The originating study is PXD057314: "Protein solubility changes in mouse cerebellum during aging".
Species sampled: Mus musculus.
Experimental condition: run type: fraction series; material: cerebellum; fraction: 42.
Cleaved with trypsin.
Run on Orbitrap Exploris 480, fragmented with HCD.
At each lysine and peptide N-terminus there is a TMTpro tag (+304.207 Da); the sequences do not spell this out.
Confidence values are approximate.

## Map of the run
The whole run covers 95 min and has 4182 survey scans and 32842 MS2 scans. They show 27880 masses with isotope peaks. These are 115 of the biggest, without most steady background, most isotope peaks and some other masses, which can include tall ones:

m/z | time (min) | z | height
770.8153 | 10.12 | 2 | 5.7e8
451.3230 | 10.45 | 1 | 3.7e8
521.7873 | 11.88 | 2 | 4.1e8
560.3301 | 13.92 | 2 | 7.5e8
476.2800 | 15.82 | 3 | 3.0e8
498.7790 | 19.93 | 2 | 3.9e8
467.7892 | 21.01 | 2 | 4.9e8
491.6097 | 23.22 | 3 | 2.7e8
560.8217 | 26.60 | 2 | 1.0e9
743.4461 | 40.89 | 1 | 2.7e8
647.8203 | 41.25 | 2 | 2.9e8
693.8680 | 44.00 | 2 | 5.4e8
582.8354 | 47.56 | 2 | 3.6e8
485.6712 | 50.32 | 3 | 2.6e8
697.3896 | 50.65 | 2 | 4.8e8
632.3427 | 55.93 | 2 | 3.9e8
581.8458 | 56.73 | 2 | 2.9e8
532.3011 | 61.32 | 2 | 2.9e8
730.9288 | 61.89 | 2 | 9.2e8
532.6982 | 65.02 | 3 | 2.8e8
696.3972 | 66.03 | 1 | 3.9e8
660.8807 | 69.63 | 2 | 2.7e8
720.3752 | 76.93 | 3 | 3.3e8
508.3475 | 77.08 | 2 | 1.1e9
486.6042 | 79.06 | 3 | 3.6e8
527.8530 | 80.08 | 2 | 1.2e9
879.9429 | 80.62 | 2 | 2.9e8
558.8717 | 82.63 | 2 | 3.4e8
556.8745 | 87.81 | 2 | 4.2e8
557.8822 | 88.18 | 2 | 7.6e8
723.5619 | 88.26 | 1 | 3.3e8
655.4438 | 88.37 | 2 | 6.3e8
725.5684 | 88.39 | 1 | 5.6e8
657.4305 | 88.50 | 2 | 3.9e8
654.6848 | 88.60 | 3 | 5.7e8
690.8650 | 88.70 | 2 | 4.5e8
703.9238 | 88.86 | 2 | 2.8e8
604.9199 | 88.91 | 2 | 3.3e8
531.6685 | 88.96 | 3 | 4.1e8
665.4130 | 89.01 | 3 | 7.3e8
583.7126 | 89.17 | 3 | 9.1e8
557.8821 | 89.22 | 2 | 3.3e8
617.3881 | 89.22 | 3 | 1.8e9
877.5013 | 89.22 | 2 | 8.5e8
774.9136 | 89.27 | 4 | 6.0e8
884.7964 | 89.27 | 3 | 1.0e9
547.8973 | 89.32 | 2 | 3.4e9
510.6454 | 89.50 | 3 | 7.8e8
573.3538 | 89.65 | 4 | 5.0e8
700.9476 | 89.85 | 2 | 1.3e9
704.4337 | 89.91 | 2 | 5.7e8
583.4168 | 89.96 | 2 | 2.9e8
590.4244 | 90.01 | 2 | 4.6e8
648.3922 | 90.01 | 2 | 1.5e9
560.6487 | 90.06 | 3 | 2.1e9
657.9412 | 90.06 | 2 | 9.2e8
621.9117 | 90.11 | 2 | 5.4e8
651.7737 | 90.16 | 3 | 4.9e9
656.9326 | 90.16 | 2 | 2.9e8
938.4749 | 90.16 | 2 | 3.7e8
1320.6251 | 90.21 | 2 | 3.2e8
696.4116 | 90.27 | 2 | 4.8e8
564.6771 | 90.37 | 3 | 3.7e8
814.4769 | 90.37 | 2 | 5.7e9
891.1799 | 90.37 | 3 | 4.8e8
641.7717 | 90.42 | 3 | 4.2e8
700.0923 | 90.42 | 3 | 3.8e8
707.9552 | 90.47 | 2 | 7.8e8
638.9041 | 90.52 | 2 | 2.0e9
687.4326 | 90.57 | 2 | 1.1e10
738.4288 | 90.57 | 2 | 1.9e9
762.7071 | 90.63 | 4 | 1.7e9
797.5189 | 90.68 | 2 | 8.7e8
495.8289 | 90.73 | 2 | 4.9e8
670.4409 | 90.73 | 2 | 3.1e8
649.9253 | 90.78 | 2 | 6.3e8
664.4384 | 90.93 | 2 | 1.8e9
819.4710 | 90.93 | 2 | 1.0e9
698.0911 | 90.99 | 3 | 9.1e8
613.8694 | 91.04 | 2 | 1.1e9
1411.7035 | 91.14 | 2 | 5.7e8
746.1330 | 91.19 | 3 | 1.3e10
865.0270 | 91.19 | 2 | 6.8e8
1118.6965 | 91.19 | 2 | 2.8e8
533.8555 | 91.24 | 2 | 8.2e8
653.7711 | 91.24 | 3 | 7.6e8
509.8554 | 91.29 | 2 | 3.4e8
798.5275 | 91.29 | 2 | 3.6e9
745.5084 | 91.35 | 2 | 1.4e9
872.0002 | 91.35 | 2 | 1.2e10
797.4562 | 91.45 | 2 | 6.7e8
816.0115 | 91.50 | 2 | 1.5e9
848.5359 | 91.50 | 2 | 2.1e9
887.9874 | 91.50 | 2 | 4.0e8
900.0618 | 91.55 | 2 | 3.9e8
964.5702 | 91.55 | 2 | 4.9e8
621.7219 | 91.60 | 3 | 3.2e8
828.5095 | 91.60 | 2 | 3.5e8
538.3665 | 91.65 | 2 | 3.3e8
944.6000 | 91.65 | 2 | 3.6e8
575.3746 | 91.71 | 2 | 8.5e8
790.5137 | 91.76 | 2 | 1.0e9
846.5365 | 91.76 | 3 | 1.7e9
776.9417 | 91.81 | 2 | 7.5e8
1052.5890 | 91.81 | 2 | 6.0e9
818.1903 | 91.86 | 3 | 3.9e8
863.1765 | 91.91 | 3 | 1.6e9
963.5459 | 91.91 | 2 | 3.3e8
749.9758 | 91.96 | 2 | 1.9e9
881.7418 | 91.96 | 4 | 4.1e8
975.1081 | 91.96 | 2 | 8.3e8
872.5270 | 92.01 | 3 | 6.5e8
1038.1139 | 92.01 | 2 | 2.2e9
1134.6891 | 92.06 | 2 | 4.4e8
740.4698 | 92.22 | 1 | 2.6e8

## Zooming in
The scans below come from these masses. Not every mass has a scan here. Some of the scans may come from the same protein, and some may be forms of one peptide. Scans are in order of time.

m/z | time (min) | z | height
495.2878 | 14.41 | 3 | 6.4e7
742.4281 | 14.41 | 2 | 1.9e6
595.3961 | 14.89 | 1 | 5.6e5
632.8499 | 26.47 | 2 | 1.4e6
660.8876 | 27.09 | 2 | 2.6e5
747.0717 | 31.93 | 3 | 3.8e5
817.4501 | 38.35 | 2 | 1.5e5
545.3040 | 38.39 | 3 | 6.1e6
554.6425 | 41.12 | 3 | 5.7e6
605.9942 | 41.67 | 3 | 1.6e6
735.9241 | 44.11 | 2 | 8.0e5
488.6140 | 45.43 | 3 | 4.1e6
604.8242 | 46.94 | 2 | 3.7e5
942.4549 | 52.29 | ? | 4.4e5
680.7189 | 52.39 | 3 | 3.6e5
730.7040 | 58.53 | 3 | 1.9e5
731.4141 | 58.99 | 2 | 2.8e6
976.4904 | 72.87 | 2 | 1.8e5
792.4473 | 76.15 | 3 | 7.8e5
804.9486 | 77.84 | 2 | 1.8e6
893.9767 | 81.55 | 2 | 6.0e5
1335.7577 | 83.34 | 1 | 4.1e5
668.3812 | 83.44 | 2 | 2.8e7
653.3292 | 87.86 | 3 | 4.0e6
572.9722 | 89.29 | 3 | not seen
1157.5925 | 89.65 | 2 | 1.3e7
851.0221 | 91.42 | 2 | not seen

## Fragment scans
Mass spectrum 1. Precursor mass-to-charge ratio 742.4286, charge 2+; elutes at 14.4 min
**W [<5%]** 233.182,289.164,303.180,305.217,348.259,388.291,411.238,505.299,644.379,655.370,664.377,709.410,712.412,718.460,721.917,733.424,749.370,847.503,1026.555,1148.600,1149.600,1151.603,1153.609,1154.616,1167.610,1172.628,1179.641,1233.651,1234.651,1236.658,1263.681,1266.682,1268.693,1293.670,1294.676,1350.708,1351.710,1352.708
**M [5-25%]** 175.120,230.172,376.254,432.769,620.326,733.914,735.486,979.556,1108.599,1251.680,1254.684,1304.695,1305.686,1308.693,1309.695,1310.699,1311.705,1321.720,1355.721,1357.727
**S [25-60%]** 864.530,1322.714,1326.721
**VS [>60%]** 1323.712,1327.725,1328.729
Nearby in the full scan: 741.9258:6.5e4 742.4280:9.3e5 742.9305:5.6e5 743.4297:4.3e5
Explained peaks: 175.120 y1, 303.180 y2, 735.486 y3, 864.530 y4, 432.769 y4++, 979.556 y5, 1108.599 y6, 376.254 b1, 505.299 b2, 620.326 b3, 749.370 b4, 655.370 b6++, 718.460 y3-NH3, 847.503 y4-NH3, 348.259 a1, 733.424 precursor-H2O++, 733.914 precursor-NH3++, 305.217 cleaved tag
Hits:
- AEDEKQR: secure, 99%

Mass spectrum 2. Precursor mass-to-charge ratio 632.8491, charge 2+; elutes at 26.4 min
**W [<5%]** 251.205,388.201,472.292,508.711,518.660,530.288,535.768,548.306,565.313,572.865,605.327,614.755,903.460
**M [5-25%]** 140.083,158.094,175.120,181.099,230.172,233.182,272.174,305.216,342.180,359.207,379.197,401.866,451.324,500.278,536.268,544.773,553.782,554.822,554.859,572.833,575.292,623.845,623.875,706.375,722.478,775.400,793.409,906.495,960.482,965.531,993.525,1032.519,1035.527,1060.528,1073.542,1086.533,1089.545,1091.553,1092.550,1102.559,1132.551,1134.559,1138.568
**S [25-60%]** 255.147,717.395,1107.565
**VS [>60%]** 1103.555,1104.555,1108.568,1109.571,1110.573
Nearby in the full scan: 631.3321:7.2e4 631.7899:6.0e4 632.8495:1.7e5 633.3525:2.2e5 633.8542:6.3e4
Explained peaks: 175.120 y1, 272.174 y2, 359.207 y3, 472.292 y4, 717.395 y7, 903.460 y9, 548.306 b3, 605.327 b4, 706.375 b5, 793.409 b6, 906.495 b7, 993.525 b8, 158.094 y1-NH3, 255.147 y2-NH3, 342.180 y3-NH3, 530.288 b3-H2O, 775.400 b6-H2O, 965.531 a8, 623.845 precursor-H2O++, 305.216 cleaved tag
Hits:
- GGEGTSLSPR: secure, 99%

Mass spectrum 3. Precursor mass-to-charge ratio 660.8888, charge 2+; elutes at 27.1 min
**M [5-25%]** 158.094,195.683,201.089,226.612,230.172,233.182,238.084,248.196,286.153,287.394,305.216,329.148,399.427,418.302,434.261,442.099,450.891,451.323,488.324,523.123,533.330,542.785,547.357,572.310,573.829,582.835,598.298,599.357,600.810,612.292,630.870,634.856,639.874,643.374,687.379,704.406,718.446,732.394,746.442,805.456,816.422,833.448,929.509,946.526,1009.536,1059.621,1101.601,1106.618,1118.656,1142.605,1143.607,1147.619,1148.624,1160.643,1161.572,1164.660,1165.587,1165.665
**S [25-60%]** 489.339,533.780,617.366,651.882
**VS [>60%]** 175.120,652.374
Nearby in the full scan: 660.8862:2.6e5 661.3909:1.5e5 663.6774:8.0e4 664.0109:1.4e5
Explained peaks: 175.120 y1, 488.324 y4, 617.366 y5, 732.394 y6, 704.406 b3, 833.448 b4, 946.526 b5, 1059.621 b6, 573.829 b7++, 158.094 y1-NH3, 599.357 y5-H2O, 687.379 b3-NH3, 816.422 b4-NH3, 929.509 b5-NH3, 805.456 a4, 651.882 precursor-H2O++, 652.374 precursor-NH3++, 305.216 cleaved tag
Hits:
- QRDELLSR: secure, 99%

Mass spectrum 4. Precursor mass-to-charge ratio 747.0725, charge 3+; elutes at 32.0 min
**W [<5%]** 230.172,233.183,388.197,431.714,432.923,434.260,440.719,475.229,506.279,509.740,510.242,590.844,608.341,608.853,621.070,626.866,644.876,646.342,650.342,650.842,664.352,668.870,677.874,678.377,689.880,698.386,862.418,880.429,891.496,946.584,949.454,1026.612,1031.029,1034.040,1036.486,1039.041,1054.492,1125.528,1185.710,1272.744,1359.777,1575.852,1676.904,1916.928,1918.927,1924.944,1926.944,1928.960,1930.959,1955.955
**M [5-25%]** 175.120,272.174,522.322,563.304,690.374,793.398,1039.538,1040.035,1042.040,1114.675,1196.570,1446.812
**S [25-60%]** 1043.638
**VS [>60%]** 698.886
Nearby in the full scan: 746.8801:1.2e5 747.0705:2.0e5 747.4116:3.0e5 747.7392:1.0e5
Explained peaks: 175.120 y1, 272.174 y2, 946.584 y6, 1043.638 y7, 522.322 y7++, 1114.675 y8, 1185.710 y9, 1272.744 y10, 1359.777 y11, 1446.812 y12, 1575.852 y13, 1676.904 y14, 434.260 b1, 563.304 b2, 664.352 b3, 793.398 b4, 880.429 b5, 1054.492 b7, 1125.528 b8, 1196.570 b9, 1026.612 y7-NH3, 646.342 b3-H2O, 862.418 b5-H2O, 949.454 b6-H2O, 1036.486 b7-H2O
Hits:
- EETESSSAAPGANKPR: secure, 99%

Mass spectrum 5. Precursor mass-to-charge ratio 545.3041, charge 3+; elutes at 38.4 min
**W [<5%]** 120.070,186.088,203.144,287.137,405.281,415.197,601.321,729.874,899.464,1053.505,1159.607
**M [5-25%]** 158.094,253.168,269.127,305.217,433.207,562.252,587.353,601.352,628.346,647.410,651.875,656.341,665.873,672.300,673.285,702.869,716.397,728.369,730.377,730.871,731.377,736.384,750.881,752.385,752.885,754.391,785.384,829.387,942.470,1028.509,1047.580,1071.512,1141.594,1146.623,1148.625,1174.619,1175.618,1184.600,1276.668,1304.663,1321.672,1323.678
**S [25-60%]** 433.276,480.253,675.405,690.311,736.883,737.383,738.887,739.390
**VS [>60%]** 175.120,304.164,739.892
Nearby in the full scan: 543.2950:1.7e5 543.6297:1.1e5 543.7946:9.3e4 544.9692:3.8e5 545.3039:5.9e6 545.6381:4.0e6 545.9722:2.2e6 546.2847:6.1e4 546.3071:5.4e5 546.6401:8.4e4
Explained peaks: 175.120 y1, 304.164 y2, 433.207 y3, 562.252 y4, 690.311 y5, 480.253 y7++, 601.321 y9++, 433.276 b1, 675.405 b3, 601.352 b7++, 665.873 b8++, 158.094 y1-NH3, 287.137 y2-NH3, 415.197 y3-H2O, 672.300 y5-H2O, 673.285 y5-NH3, 829.387 y6-NH3, 942.470 y7-NH3, 1071.512 y8-NH3, 1184.600 y9-NH3, 405.281 a1, 647.410 a3, 305.217 cleaved tag
Hits:
- QLELRQEEER: secure, 99%

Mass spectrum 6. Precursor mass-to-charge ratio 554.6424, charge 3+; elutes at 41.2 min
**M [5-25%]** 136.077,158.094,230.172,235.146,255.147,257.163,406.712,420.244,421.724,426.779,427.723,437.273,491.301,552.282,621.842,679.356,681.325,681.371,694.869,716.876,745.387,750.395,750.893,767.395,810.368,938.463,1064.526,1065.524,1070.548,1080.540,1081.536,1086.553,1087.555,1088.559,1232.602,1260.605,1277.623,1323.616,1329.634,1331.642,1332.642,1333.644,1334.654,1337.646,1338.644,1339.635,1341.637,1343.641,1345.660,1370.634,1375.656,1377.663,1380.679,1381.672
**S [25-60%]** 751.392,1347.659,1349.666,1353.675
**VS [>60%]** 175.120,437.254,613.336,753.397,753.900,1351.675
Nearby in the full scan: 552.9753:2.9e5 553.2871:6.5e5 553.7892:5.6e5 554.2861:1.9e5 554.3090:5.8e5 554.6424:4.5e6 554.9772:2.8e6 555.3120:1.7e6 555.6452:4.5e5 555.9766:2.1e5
Explained peaks: 175.120 y1, 437.254 y3, 552.282 y4, 681.325 y5, 810.368 y6, 621.842 y7++, 420.244 b1, 426.779 b2++, 491.301 b3++, 613.336 b5++, 694.869 b6++, 158.094 y1-NH3, 257.163 y2-NH3, 136.077 immonium Y
Hits:
- DKEEDYVR: secure, 99%

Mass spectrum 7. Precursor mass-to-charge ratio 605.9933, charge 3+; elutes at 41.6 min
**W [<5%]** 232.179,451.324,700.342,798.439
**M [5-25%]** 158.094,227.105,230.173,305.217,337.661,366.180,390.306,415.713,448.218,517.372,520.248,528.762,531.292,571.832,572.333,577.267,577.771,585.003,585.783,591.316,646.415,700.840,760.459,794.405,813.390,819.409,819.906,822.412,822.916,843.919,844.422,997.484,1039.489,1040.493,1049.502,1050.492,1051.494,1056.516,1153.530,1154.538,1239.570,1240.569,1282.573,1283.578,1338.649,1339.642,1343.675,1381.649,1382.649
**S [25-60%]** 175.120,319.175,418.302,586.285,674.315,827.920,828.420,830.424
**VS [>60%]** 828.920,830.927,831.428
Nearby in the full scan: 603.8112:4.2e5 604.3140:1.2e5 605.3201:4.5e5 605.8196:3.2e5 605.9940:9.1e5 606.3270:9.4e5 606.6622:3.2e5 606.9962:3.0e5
Explained peaks: 175.120 y1, 319.175 y3, 448.218 y4, 577.267 y5, 674.315 y6, 337.661 y6++, 830.424 y7, 415.713 y7++, 1056.516 y9, 528.762 y9++, 585.783 y10++, 418.302 b1, 517.372 b2, 646.415 b3, 760.459 b4, 571.832 b7++, 158.094 y1-NH3, 813.390 y7-NH3, 1039.489 y9-NH3, 520.248 y9-NH3++, 1153.530 y10-NH3, 1282.573 y11-NH3, 1381.649 y12-NH3, 390.306 a1, 305.217 cleaved tag, 572.333 b7++ isotope, 1040.493 y9-NH3 isotope, 1283.578 y11-NH3 isotope
Hits:
- LVENPERPEESGR: secure, 99%

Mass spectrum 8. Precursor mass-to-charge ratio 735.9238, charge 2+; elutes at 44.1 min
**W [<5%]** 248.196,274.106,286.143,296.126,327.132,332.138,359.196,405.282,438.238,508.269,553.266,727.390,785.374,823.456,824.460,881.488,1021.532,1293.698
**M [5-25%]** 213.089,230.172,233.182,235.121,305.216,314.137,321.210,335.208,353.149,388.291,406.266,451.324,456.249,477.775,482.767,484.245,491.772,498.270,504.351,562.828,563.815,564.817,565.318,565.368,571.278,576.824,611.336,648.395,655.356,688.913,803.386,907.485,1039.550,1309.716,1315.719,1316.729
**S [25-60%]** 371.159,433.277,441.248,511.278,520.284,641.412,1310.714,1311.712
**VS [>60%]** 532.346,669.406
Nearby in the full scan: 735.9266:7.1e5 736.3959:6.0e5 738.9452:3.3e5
Explained peaks: 451.324 y1, 565.368 y2, 823.456 y4, 406.266 b1, 648.395 b3, 305.216 cleaved tag
Hits:
- TIEEENK: probable, 90%

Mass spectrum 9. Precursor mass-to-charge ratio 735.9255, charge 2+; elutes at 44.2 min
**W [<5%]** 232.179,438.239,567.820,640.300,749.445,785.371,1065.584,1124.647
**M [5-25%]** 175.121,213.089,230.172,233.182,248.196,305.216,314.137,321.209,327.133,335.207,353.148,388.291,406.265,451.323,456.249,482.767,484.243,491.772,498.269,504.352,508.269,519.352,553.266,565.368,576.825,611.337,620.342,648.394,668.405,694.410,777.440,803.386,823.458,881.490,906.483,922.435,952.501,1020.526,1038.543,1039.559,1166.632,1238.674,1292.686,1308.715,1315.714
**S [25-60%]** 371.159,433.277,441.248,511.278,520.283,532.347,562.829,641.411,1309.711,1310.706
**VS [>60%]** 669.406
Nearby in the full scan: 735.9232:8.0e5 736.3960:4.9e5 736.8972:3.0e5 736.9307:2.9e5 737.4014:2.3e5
Same precursor as scan 8 and at about the same time. Recurring here: scan 8's b1, b3, y1, y2 and y4.
Explained peaks: 451.323 y1, 565.368 y2, 694.410 y3, 823.458 y4, 952.501 y5, 1065.584 y6, 406.265 b1, 519.352 b2, 648.394 b3, 777.440 b4, 906.483 b5, 1020.526 b6, 749.445 a4, 305.216 cleaved tag
Hits:
- TIEEENK: probable, 90%

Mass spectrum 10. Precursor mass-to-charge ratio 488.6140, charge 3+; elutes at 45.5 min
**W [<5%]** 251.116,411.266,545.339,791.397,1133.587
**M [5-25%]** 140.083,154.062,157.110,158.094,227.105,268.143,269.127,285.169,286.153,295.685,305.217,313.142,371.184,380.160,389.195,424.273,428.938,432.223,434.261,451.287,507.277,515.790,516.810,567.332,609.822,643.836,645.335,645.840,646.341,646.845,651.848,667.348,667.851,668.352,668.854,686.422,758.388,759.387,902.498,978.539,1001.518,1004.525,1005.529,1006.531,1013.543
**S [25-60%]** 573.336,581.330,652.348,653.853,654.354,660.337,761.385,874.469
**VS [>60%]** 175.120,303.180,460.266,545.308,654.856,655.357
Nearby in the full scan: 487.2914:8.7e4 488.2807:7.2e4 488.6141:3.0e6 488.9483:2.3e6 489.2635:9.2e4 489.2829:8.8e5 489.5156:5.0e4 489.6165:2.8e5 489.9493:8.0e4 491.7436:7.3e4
Explained peaks: 175.120 y1, 303.180 y2, 432.223 y3, 545.308 y4, 660.337 y5, 761.385 y6, 874.469 y7, 515.790 y8++, 434.261 b1, 295.685 b2++, 460.266 b5++, 516.810 b6++, 581.330 b7++, 157.110 y1-H2O, 158.094 y1-NH3, 285.169 y2-H2O, 286.153 y2-NH3, 1013.543 y8-NH3, 507.277 y8-NH3++, 573.336 b2-NH3, 686.422 b3-NH3, 902.498 b5-NH3, 305.217 cleaved tag
Hits:
- ERLTDLEQR: secure, 99%

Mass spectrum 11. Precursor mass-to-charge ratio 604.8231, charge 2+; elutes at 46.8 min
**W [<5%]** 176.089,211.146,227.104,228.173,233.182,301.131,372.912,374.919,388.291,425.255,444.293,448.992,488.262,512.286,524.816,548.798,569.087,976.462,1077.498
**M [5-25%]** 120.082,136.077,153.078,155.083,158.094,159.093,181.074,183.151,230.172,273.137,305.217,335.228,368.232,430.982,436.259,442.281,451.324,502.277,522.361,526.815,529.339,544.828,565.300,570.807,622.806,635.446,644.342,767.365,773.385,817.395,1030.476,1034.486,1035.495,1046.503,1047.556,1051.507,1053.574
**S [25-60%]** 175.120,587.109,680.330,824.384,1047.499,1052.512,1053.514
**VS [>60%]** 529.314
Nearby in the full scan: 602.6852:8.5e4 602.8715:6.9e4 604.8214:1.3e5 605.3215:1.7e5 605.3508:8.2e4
Explained peaks: 175.120 y1, 442.281 y4, 529.314 y5, 644.342 y6, 773.385 y7, 436.259 b1, 565.300 b2, 680.330 b3, 767.365 b4, 824.384 b5, 158.094 y1-NH3, 368.232 y3-NH3, 425.255 y4-NH3, 512.286 y5-NH3, 305.217 cleaved tag
Hits:
- MEDSGPLR: secure, 99%

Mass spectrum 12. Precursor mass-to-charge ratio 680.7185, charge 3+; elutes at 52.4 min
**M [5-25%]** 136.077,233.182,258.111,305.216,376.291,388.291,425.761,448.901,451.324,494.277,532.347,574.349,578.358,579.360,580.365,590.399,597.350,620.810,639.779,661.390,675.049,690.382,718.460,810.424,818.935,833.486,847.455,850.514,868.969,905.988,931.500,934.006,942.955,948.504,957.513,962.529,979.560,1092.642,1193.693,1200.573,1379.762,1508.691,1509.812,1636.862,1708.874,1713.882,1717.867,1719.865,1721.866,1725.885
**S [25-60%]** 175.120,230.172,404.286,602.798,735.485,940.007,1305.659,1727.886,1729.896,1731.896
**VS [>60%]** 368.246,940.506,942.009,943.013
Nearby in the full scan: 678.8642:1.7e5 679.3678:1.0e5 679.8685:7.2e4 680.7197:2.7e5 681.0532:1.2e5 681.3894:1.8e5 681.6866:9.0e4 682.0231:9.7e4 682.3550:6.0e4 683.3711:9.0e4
Explained peaks: 175.120 y1, 735.485 y4, 368.246 y4++, 850.514 y5, 425.761 y5++, 979.560 y6, 1092.642 y7, 1193.693 y8, 597.350 y8++, 1379.762 y10, 690.382 y10++, 1636.862 y12, 818.935 y12++, 404.286 b1, 532.347 b2, 661.390 b3, 847.455 b5, 948.504 b6, 1305.659 b9, 590.399 y2-NH3, 718.460 y4-NH3, 833.486 y5-NH3, 962.529 y6-NH3, 810.424 y12-NH3++, 376.291 a1, 675.049 precursor-NH3+++, 258.111 int(QE), 305.216 cleaved tag
Hits:
- VQEGETIEDGAKR: secure, 99%

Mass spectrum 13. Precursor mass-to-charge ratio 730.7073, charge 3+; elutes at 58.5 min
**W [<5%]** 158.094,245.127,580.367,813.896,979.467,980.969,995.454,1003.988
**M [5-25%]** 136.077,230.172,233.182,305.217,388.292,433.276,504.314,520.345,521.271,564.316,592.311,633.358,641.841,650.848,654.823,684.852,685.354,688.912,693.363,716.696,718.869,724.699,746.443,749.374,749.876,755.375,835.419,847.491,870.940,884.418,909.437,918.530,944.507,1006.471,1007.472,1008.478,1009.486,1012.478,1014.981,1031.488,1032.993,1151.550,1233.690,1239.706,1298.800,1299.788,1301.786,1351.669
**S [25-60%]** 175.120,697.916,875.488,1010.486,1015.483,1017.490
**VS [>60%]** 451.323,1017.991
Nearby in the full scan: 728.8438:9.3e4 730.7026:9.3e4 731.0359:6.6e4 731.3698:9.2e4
Explained peaks: 175.120 y1, 521.271 y5, 592.311 y6, 755.375 y7, 884.418 y8, 1012.478 y9, 684.852 y12++, 749.374 y13++, 813.896 y14++, 564.316 b2, 693.363 b3, 909.437 b5, 835.419 b11++, 870.940 b12++, 158.094 y1-NH3, 245.127 y2-NH3, 995.454 y9-NH3, 1151.550 y10-NH3, 1351.669 y12-NH3, 724.699 precursor-H2O+++, 136.077 immonium Y, 305.217 cleaved tag, 685.354 y12++ isotope, 749.876 y13++ isotope
Hits:
- MQEESLRQEYAASTSR: secure, 99%

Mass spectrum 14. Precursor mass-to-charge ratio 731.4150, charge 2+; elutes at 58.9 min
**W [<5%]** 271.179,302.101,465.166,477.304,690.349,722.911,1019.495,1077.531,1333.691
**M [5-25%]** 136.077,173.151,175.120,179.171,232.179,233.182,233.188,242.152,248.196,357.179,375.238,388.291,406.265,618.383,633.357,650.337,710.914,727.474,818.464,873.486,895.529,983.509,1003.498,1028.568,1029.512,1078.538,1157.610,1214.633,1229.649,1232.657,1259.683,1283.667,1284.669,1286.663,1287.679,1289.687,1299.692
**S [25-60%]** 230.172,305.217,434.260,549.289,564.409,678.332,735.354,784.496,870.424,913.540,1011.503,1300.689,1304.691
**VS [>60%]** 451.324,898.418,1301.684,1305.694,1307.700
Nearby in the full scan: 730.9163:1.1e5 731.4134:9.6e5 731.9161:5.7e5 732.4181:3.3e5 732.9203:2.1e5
Explained peaks: 451.324 y1, 564.409 y2, 727.474 y3, 784.496 y4, 913.540 y5, 1028.568 y6, 434.260 b1, 549.289 b2, 678.332 b3, 735.354 b4, 898.418 b5, 1011.503 b6, 895.529 y5-H2O, 406.265 a1, 650.337 a3, 870.424 a5, 983.509 a6, 302.101 int(DEG), 465.166 int(DEGY), 136.077 immonium Y, 305.217 cleaved tag
Hits:
- EDEGYIK: secure, 99%

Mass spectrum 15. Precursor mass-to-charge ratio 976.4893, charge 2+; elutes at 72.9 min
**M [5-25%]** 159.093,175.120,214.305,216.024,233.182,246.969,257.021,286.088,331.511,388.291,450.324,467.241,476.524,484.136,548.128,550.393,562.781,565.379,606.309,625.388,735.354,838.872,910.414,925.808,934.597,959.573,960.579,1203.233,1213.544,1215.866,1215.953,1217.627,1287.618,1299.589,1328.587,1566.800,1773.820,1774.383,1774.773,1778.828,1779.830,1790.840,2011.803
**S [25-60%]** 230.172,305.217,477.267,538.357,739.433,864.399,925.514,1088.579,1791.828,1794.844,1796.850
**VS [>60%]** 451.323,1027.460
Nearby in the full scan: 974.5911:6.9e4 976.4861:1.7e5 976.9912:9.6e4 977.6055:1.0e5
Explained peaks: 451.323 y1, 538.357 y2, 625.388 y3, 739.433 y4, 925.514 y5, 1088.579 y6, 1217.627 y7, 477.267 b2, 606.309 b3, 735.354 b4, 864.399 b5, 1027.460 b6, 1213.544 b7, 159.093 immonium W, 305.217 cleaved tag
Hits:
- GDEEEYWNSSK: secure, 99%

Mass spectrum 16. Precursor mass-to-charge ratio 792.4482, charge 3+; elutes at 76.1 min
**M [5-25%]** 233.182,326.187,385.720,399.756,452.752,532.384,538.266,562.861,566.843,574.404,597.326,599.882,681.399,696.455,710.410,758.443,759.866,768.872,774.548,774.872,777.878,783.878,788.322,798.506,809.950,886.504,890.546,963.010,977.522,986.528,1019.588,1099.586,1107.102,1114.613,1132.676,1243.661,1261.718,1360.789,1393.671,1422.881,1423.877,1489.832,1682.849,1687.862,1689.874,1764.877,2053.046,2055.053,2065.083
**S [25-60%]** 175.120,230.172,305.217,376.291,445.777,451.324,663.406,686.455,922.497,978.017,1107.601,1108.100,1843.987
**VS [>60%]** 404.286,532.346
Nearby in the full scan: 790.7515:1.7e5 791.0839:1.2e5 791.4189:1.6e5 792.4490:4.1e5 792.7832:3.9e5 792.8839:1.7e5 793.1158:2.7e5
Explained peaks: 451.324 y1, 663.406 y3, 890.546 y5, 445.777 y5++, 1019.588 y6, 1132.676 y7, 566.843 y7++, 1261.718 y8, 1360.789 y9, 1489.832 y10, 1843.987 y13, 922.497 y13++, 986.528 y14++, 404.286 b1, 532.346 b2, 758.443 b4, 886.504 b5, 1114.613 b7, 1243.661 b8, 963.010 b14++, 977.522 y14-H2O++, 978.017 y14-NH3++, 376.291 a1, 305.217 cleaved tag
Hits:
- VQPEQEVEIEARPDK: secure, 99%

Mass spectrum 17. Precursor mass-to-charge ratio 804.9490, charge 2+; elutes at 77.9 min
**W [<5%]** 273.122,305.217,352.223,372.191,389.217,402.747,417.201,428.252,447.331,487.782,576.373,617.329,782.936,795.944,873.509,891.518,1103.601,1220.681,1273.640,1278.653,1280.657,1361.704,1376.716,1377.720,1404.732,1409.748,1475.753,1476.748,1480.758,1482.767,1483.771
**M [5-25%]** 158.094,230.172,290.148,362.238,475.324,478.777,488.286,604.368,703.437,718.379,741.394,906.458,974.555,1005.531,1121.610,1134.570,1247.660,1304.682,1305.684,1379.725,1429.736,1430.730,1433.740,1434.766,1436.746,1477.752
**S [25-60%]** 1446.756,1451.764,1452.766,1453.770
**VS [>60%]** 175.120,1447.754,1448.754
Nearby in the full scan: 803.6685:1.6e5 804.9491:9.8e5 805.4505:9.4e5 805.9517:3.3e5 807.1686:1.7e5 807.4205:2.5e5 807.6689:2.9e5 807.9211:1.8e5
Explained peaks: 175.120 y1, 290.148 y2, 389.217 y3, 488.286 y4, 617.329 y5, 718.379 y6, 906.458 y8, 1005.531 y9, 1134.570 y10, 1247.660 y11, 362.238 b1, 475.324 b2, 604.368 b3, 703.437 b4, 891.518 b6, 1121.610 b8, 1220.681 b9, 1434.766 b11, 158.094 y1-NH3, 273.122 y2-NH3, 372.191 y3-NH3, 873.509 b6-H2O, 974.555 b7-H2O, 1103.601 b8-H2O, 447.331 a2, 576.373 a3, 795.944 precursor-H2O++, 417.201 int(EVTS), 305.217 cleaved tag
Hits:
- GLEVTSTEVVDR: secure, 99%

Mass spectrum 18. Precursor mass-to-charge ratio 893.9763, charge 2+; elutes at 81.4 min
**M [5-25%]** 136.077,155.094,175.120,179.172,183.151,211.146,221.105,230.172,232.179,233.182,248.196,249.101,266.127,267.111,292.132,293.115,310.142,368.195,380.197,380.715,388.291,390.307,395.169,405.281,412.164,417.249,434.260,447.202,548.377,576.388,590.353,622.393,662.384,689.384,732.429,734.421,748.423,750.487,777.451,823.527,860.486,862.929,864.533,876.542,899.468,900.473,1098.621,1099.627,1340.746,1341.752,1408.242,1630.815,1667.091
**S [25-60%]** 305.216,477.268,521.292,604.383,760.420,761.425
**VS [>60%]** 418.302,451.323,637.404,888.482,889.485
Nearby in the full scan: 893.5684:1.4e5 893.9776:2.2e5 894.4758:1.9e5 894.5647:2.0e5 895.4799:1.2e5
Explained peaks: 310.142 y2, 447.202 y3, 899.468 y7, 434.260 b1, 521.292 b2, 689.384 b4, 760.420 b5, 888.482 b6, 1098.621 b8, 1340.746 b10, 292.132 y2-H2O, 293.115 y2-NH3, 590.353 a3, 732.429 a5, 860.486 a6, 368.195 int(PAAQ), 380.197 int(LEH), 395.169 int(EHQ), 136.077 immonium Y, 305.216 cleaved tag, 889.485 b6 isotope, 1099.627 b8 isotope
Hits:
- ESPAAQPLLEHQY: secure, 99%

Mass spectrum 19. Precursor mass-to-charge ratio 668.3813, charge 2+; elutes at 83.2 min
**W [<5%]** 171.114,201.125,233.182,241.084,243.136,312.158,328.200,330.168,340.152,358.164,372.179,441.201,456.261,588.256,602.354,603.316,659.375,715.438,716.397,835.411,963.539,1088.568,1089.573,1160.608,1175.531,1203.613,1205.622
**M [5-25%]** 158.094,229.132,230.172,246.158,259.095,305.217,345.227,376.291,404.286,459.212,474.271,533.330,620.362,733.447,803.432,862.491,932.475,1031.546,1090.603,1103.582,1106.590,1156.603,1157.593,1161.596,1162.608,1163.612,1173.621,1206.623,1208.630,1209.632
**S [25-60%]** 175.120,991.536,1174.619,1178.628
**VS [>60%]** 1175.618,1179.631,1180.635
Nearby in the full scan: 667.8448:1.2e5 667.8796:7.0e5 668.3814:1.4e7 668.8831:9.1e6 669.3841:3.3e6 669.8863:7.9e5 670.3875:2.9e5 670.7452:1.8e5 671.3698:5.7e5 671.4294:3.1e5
Explained peaks: 175.120 y1, 246.158 y2, 345.227 y3, 474.271 y4, 603.316 y5, 716.397 y6, 803.432 y7, 932.475 y8, 404.286 b1, 533.330 b2, 620.362 b3, 733.447 b4, 862.491 b5, 991.536 b6, 1090.603 b7, 158.094 y1-NH3, 229.132 y2-NH3, 328.200 y3-NH3, 456.261 y4-H2O, 602.354 b3-H2O, 715.438 b4-H2O, 376.291 a1, 963.539 a6, 659.375 precursor-H2O++, 312.158 int(ESL-H2O), 330.168 int(ESL), 340.152 int(EEV-H2O), 358.164 int(EEV), 372.179 int(LEE), 459.212 int(ESLE), 305.217 cleaved tag
Hits:
- VESLEEVAR: secure, 99%

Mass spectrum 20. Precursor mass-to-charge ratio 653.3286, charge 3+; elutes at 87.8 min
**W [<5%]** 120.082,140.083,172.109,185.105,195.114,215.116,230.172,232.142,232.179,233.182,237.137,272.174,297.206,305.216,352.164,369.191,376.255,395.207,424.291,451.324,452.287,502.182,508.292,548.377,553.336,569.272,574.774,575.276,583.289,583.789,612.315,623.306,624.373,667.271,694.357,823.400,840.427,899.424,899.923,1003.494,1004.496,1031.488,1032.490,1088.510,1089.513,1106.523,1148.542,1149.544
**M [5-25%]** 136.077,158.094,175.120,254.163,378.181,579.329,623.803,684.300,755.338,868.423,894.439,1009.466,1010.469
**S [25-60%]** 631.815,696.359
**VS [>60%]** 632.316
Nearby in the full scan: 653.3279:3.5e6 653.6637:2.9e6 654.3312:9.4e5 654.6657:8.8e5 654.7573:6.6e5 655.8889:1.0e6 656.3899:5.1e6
Explained peaks: 175.120 y1, 232.142 y2, 395.207 y3, 508.292 y4, 579.329 y5, 694.357 y6, 823.400 y7, 894.439 y8, 1009.466 y9, 583.289 y10++, 631.815 y11++, 452.287 b1, 696.359 b3, 158.094 y1-NH3, 215.116 y2-NH3, 378.181 y3-NH3, 1148.542 y10-NH3, 574.774 y10-NH3++, 623.306 y11-NH3++, 424.291 a1, 553.336 a2, 254.163 int(PR), 369.191 int(DPR), 569.272 int(PRDAE), 684.300 int(PRDAED), 120.082 immonium F, 136.077 immonium Y, 305.216 cleaved tag, 575.276 y10-NH3++ isotope, 1010.469 y9 isotope
Hits:
- FEDPRDAEDAIYGR: secure, 99%

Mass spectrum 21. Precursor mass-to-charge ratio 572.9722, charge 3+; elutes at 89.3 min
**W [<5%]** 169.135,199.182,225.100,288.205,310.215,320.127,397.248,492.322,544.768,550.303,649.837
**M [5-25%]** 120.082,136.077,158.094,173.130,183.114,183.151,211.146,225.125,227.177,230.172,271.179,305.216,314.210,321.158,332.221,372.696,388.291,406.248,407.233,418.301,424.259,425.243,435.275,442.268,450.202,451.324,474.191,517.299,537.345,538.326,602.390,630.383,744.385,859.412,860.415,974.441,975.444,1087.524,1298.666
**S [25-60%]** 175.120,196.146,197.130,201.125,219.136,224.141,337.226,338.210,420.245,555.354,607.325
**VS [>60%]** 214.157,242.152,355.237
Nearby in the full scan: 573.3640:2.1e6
Explained peaks: 175.120 y1, 288.205 y2, 435.275 y3, 550.303 y4, 607.325 y5, 744.385 y6, 372.696 y6++, 859.412 y7, 974.441 y8, 1087.524 y9, 420.245 b1, 517.299 b2, 630.383 b3, 158.094 y1-NH3, 271.179 y2-NH3, 602.390 a3, 320.127 int(GDF), 120.082 immonium F, 305.216 cleaved tag, 860.415 y7 isotope, 975.444 y8 isotope
Hits:
- DPLLDDHGDFIR: secure, 99%

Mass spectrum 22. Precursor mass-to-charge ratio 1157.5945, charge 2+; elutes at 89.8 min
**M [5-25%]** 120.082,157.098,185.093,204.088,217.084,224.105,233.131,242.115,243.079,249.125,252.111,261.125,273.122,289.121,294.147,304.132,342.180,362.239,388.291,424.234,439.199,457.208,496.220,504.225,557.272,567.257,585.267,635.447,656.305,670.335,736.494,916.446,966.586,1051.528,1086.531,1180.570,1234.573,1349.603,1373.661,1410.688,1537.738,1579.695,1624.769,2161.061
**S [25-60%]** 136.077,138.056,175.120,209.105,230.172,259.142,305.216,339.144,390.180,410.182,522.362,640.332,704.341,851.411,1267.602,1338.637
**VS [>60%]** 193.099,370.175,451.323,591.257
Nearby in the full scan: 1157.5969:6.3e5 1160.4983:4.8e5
Explained peaks: 451.323 y1, 522.362 y2, 635.447 y3, 736.494 y4, 966.586 y6, 362.239 b1, 640.332 b3, 916.446 b5, 120.082 immonium F, 136.077 immonium Y, 305.216 cleaved tag
Hits:
- GYDFESETDTETIAK: secure, 99%

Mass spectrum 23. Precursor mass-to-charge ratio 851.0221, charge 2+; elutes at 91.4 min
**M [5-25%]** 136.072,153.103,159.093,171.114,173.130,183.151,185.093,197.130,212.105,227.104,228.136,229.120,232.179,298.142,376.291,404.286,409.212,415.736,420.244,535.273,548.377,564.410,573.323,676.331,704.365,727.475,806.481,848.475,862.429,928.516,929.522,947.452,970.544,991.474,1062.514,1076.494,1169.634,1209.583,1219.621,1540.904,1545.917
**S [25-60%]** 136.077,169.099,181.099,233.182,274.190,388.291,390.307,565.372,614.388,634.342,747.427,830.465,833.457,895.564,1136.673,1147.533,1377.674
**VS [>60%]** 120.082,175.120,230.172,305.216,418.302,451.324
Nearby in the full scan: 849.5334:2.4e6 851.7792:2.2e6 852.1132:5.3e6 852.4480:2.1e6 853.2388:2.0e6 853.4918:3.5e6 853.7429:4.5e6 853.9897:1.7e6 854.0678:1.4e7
Explained peaks: 451.324 y1, 614.388 y2, 727.475 y3, 895.564 y5, 1136.673 y8, 418.302 b1, 565.372 b2, 806.481 b5, 390.307 a1, 120.082 immonium F, 136.077 immonium Y, 305.216 cleaved tag
Hits:
- LFPGSPAIYK: secure, 99%

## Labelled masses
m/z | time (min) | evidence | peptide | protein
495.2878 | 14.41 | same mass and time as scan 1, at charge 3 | AEDEKQR | Hspa8 (or a close relative)
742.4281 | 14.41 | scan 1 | AEDEKQR | Hspa8 (or a close relative)
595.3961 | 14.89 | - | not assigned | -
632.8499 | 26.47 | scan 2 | GGEGTSLSPR | Arhgef40
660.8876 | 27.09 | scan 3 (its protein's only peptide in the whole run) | QRDELLSR | Gosr2 (rests on one peptide)
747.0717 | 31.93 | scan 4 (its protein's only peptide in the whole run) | EETESSSAAPGANKPR | Carmil3 (rests on one peptide)
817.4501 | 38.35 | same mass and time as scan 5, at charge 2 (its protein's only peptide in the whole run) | QLELRQEEER | Nono (rests on one peptide)
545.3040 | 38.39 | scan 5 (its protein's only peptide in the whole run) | QLELRQEEER | Nono (rests on one peptide)
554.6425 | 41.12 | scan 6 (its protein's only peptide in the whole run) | DKEEDYVR | Rnaseh2b (rests on one peptide)
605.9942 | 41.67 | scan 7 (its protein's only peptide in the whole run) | LVENPERPEESGR | Zfand3 (rests on one peptide)
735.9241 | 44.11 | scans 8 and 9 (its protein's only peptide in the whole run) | TIEEENK | St18 (or a close relative) (rests on one peptide)
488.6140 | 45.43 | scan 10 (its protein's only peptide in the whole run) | ERLTDLEQR | Plcg1 (rests on one peptide)
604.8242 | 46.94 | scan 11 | MEDSGPLR | Pcnx3
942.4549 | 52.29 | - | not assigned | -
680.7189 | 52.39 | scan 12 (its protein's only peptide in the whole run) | VQEGETIEDGAKR | Nudt1 (rests on one peptide)
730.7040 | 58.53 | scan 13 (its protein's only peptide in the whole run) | MQEESLRQEYAASTSR | Slain2 (rests on one peptide)
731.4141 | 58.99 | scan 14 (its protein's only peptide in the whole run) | EDEGYIK | Kcna2 (rests on one peptide)
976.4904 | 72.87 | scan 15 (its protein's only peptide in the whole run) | GDEEEYWNSSK | Vipas39 (rests on one peptide)
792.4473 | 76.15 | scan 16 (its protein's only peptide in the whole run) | VQPEQEVEIEARPDK | Kank3 (rests on one peptide)
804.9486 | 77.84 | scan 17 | GLEVTSTEVVDR | Arhgef40
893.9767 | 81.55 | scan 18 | ESPAAQPLLEHQY | Pcnx3
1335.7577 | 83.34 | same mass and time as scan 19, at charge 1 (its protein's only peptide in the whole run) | VESLEEVAR | Dao (rests on one peptide)
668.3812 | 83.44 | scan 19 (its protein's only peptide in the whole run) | VESLEEVAR | Dao (rests on one peptide)
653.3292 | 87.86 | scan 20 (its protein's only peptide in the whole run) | FEDPRDAEDAIYGR | Srsf9 (rests on one peptide)
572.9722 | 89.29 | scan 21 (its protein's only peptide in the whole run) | DPLLDDHGDFIR | Myo6 (rests on one peptide)
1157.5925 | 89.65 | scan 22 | GYDFESETDTETIAK | Gfpt1
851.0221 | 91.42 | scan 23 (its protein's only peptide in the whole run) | LFPGSPAIYK | Ranbp2 (rests on one peptide)

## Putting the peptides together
- Scans 2 and 17: 2 peptides of Rho guanine nucleotide exchange factor 40 (Arhgef40, Q3UPH7). These scans cover residues 390-399 and 1037-1048 of its 1517 residues.
- Scans 11 and 18: 2 peptides of Pecanex-like protein 3 (Pcnx3, Q8VI59). These scans cover residues 153-160 and 2016-2028 of its 2028 residues.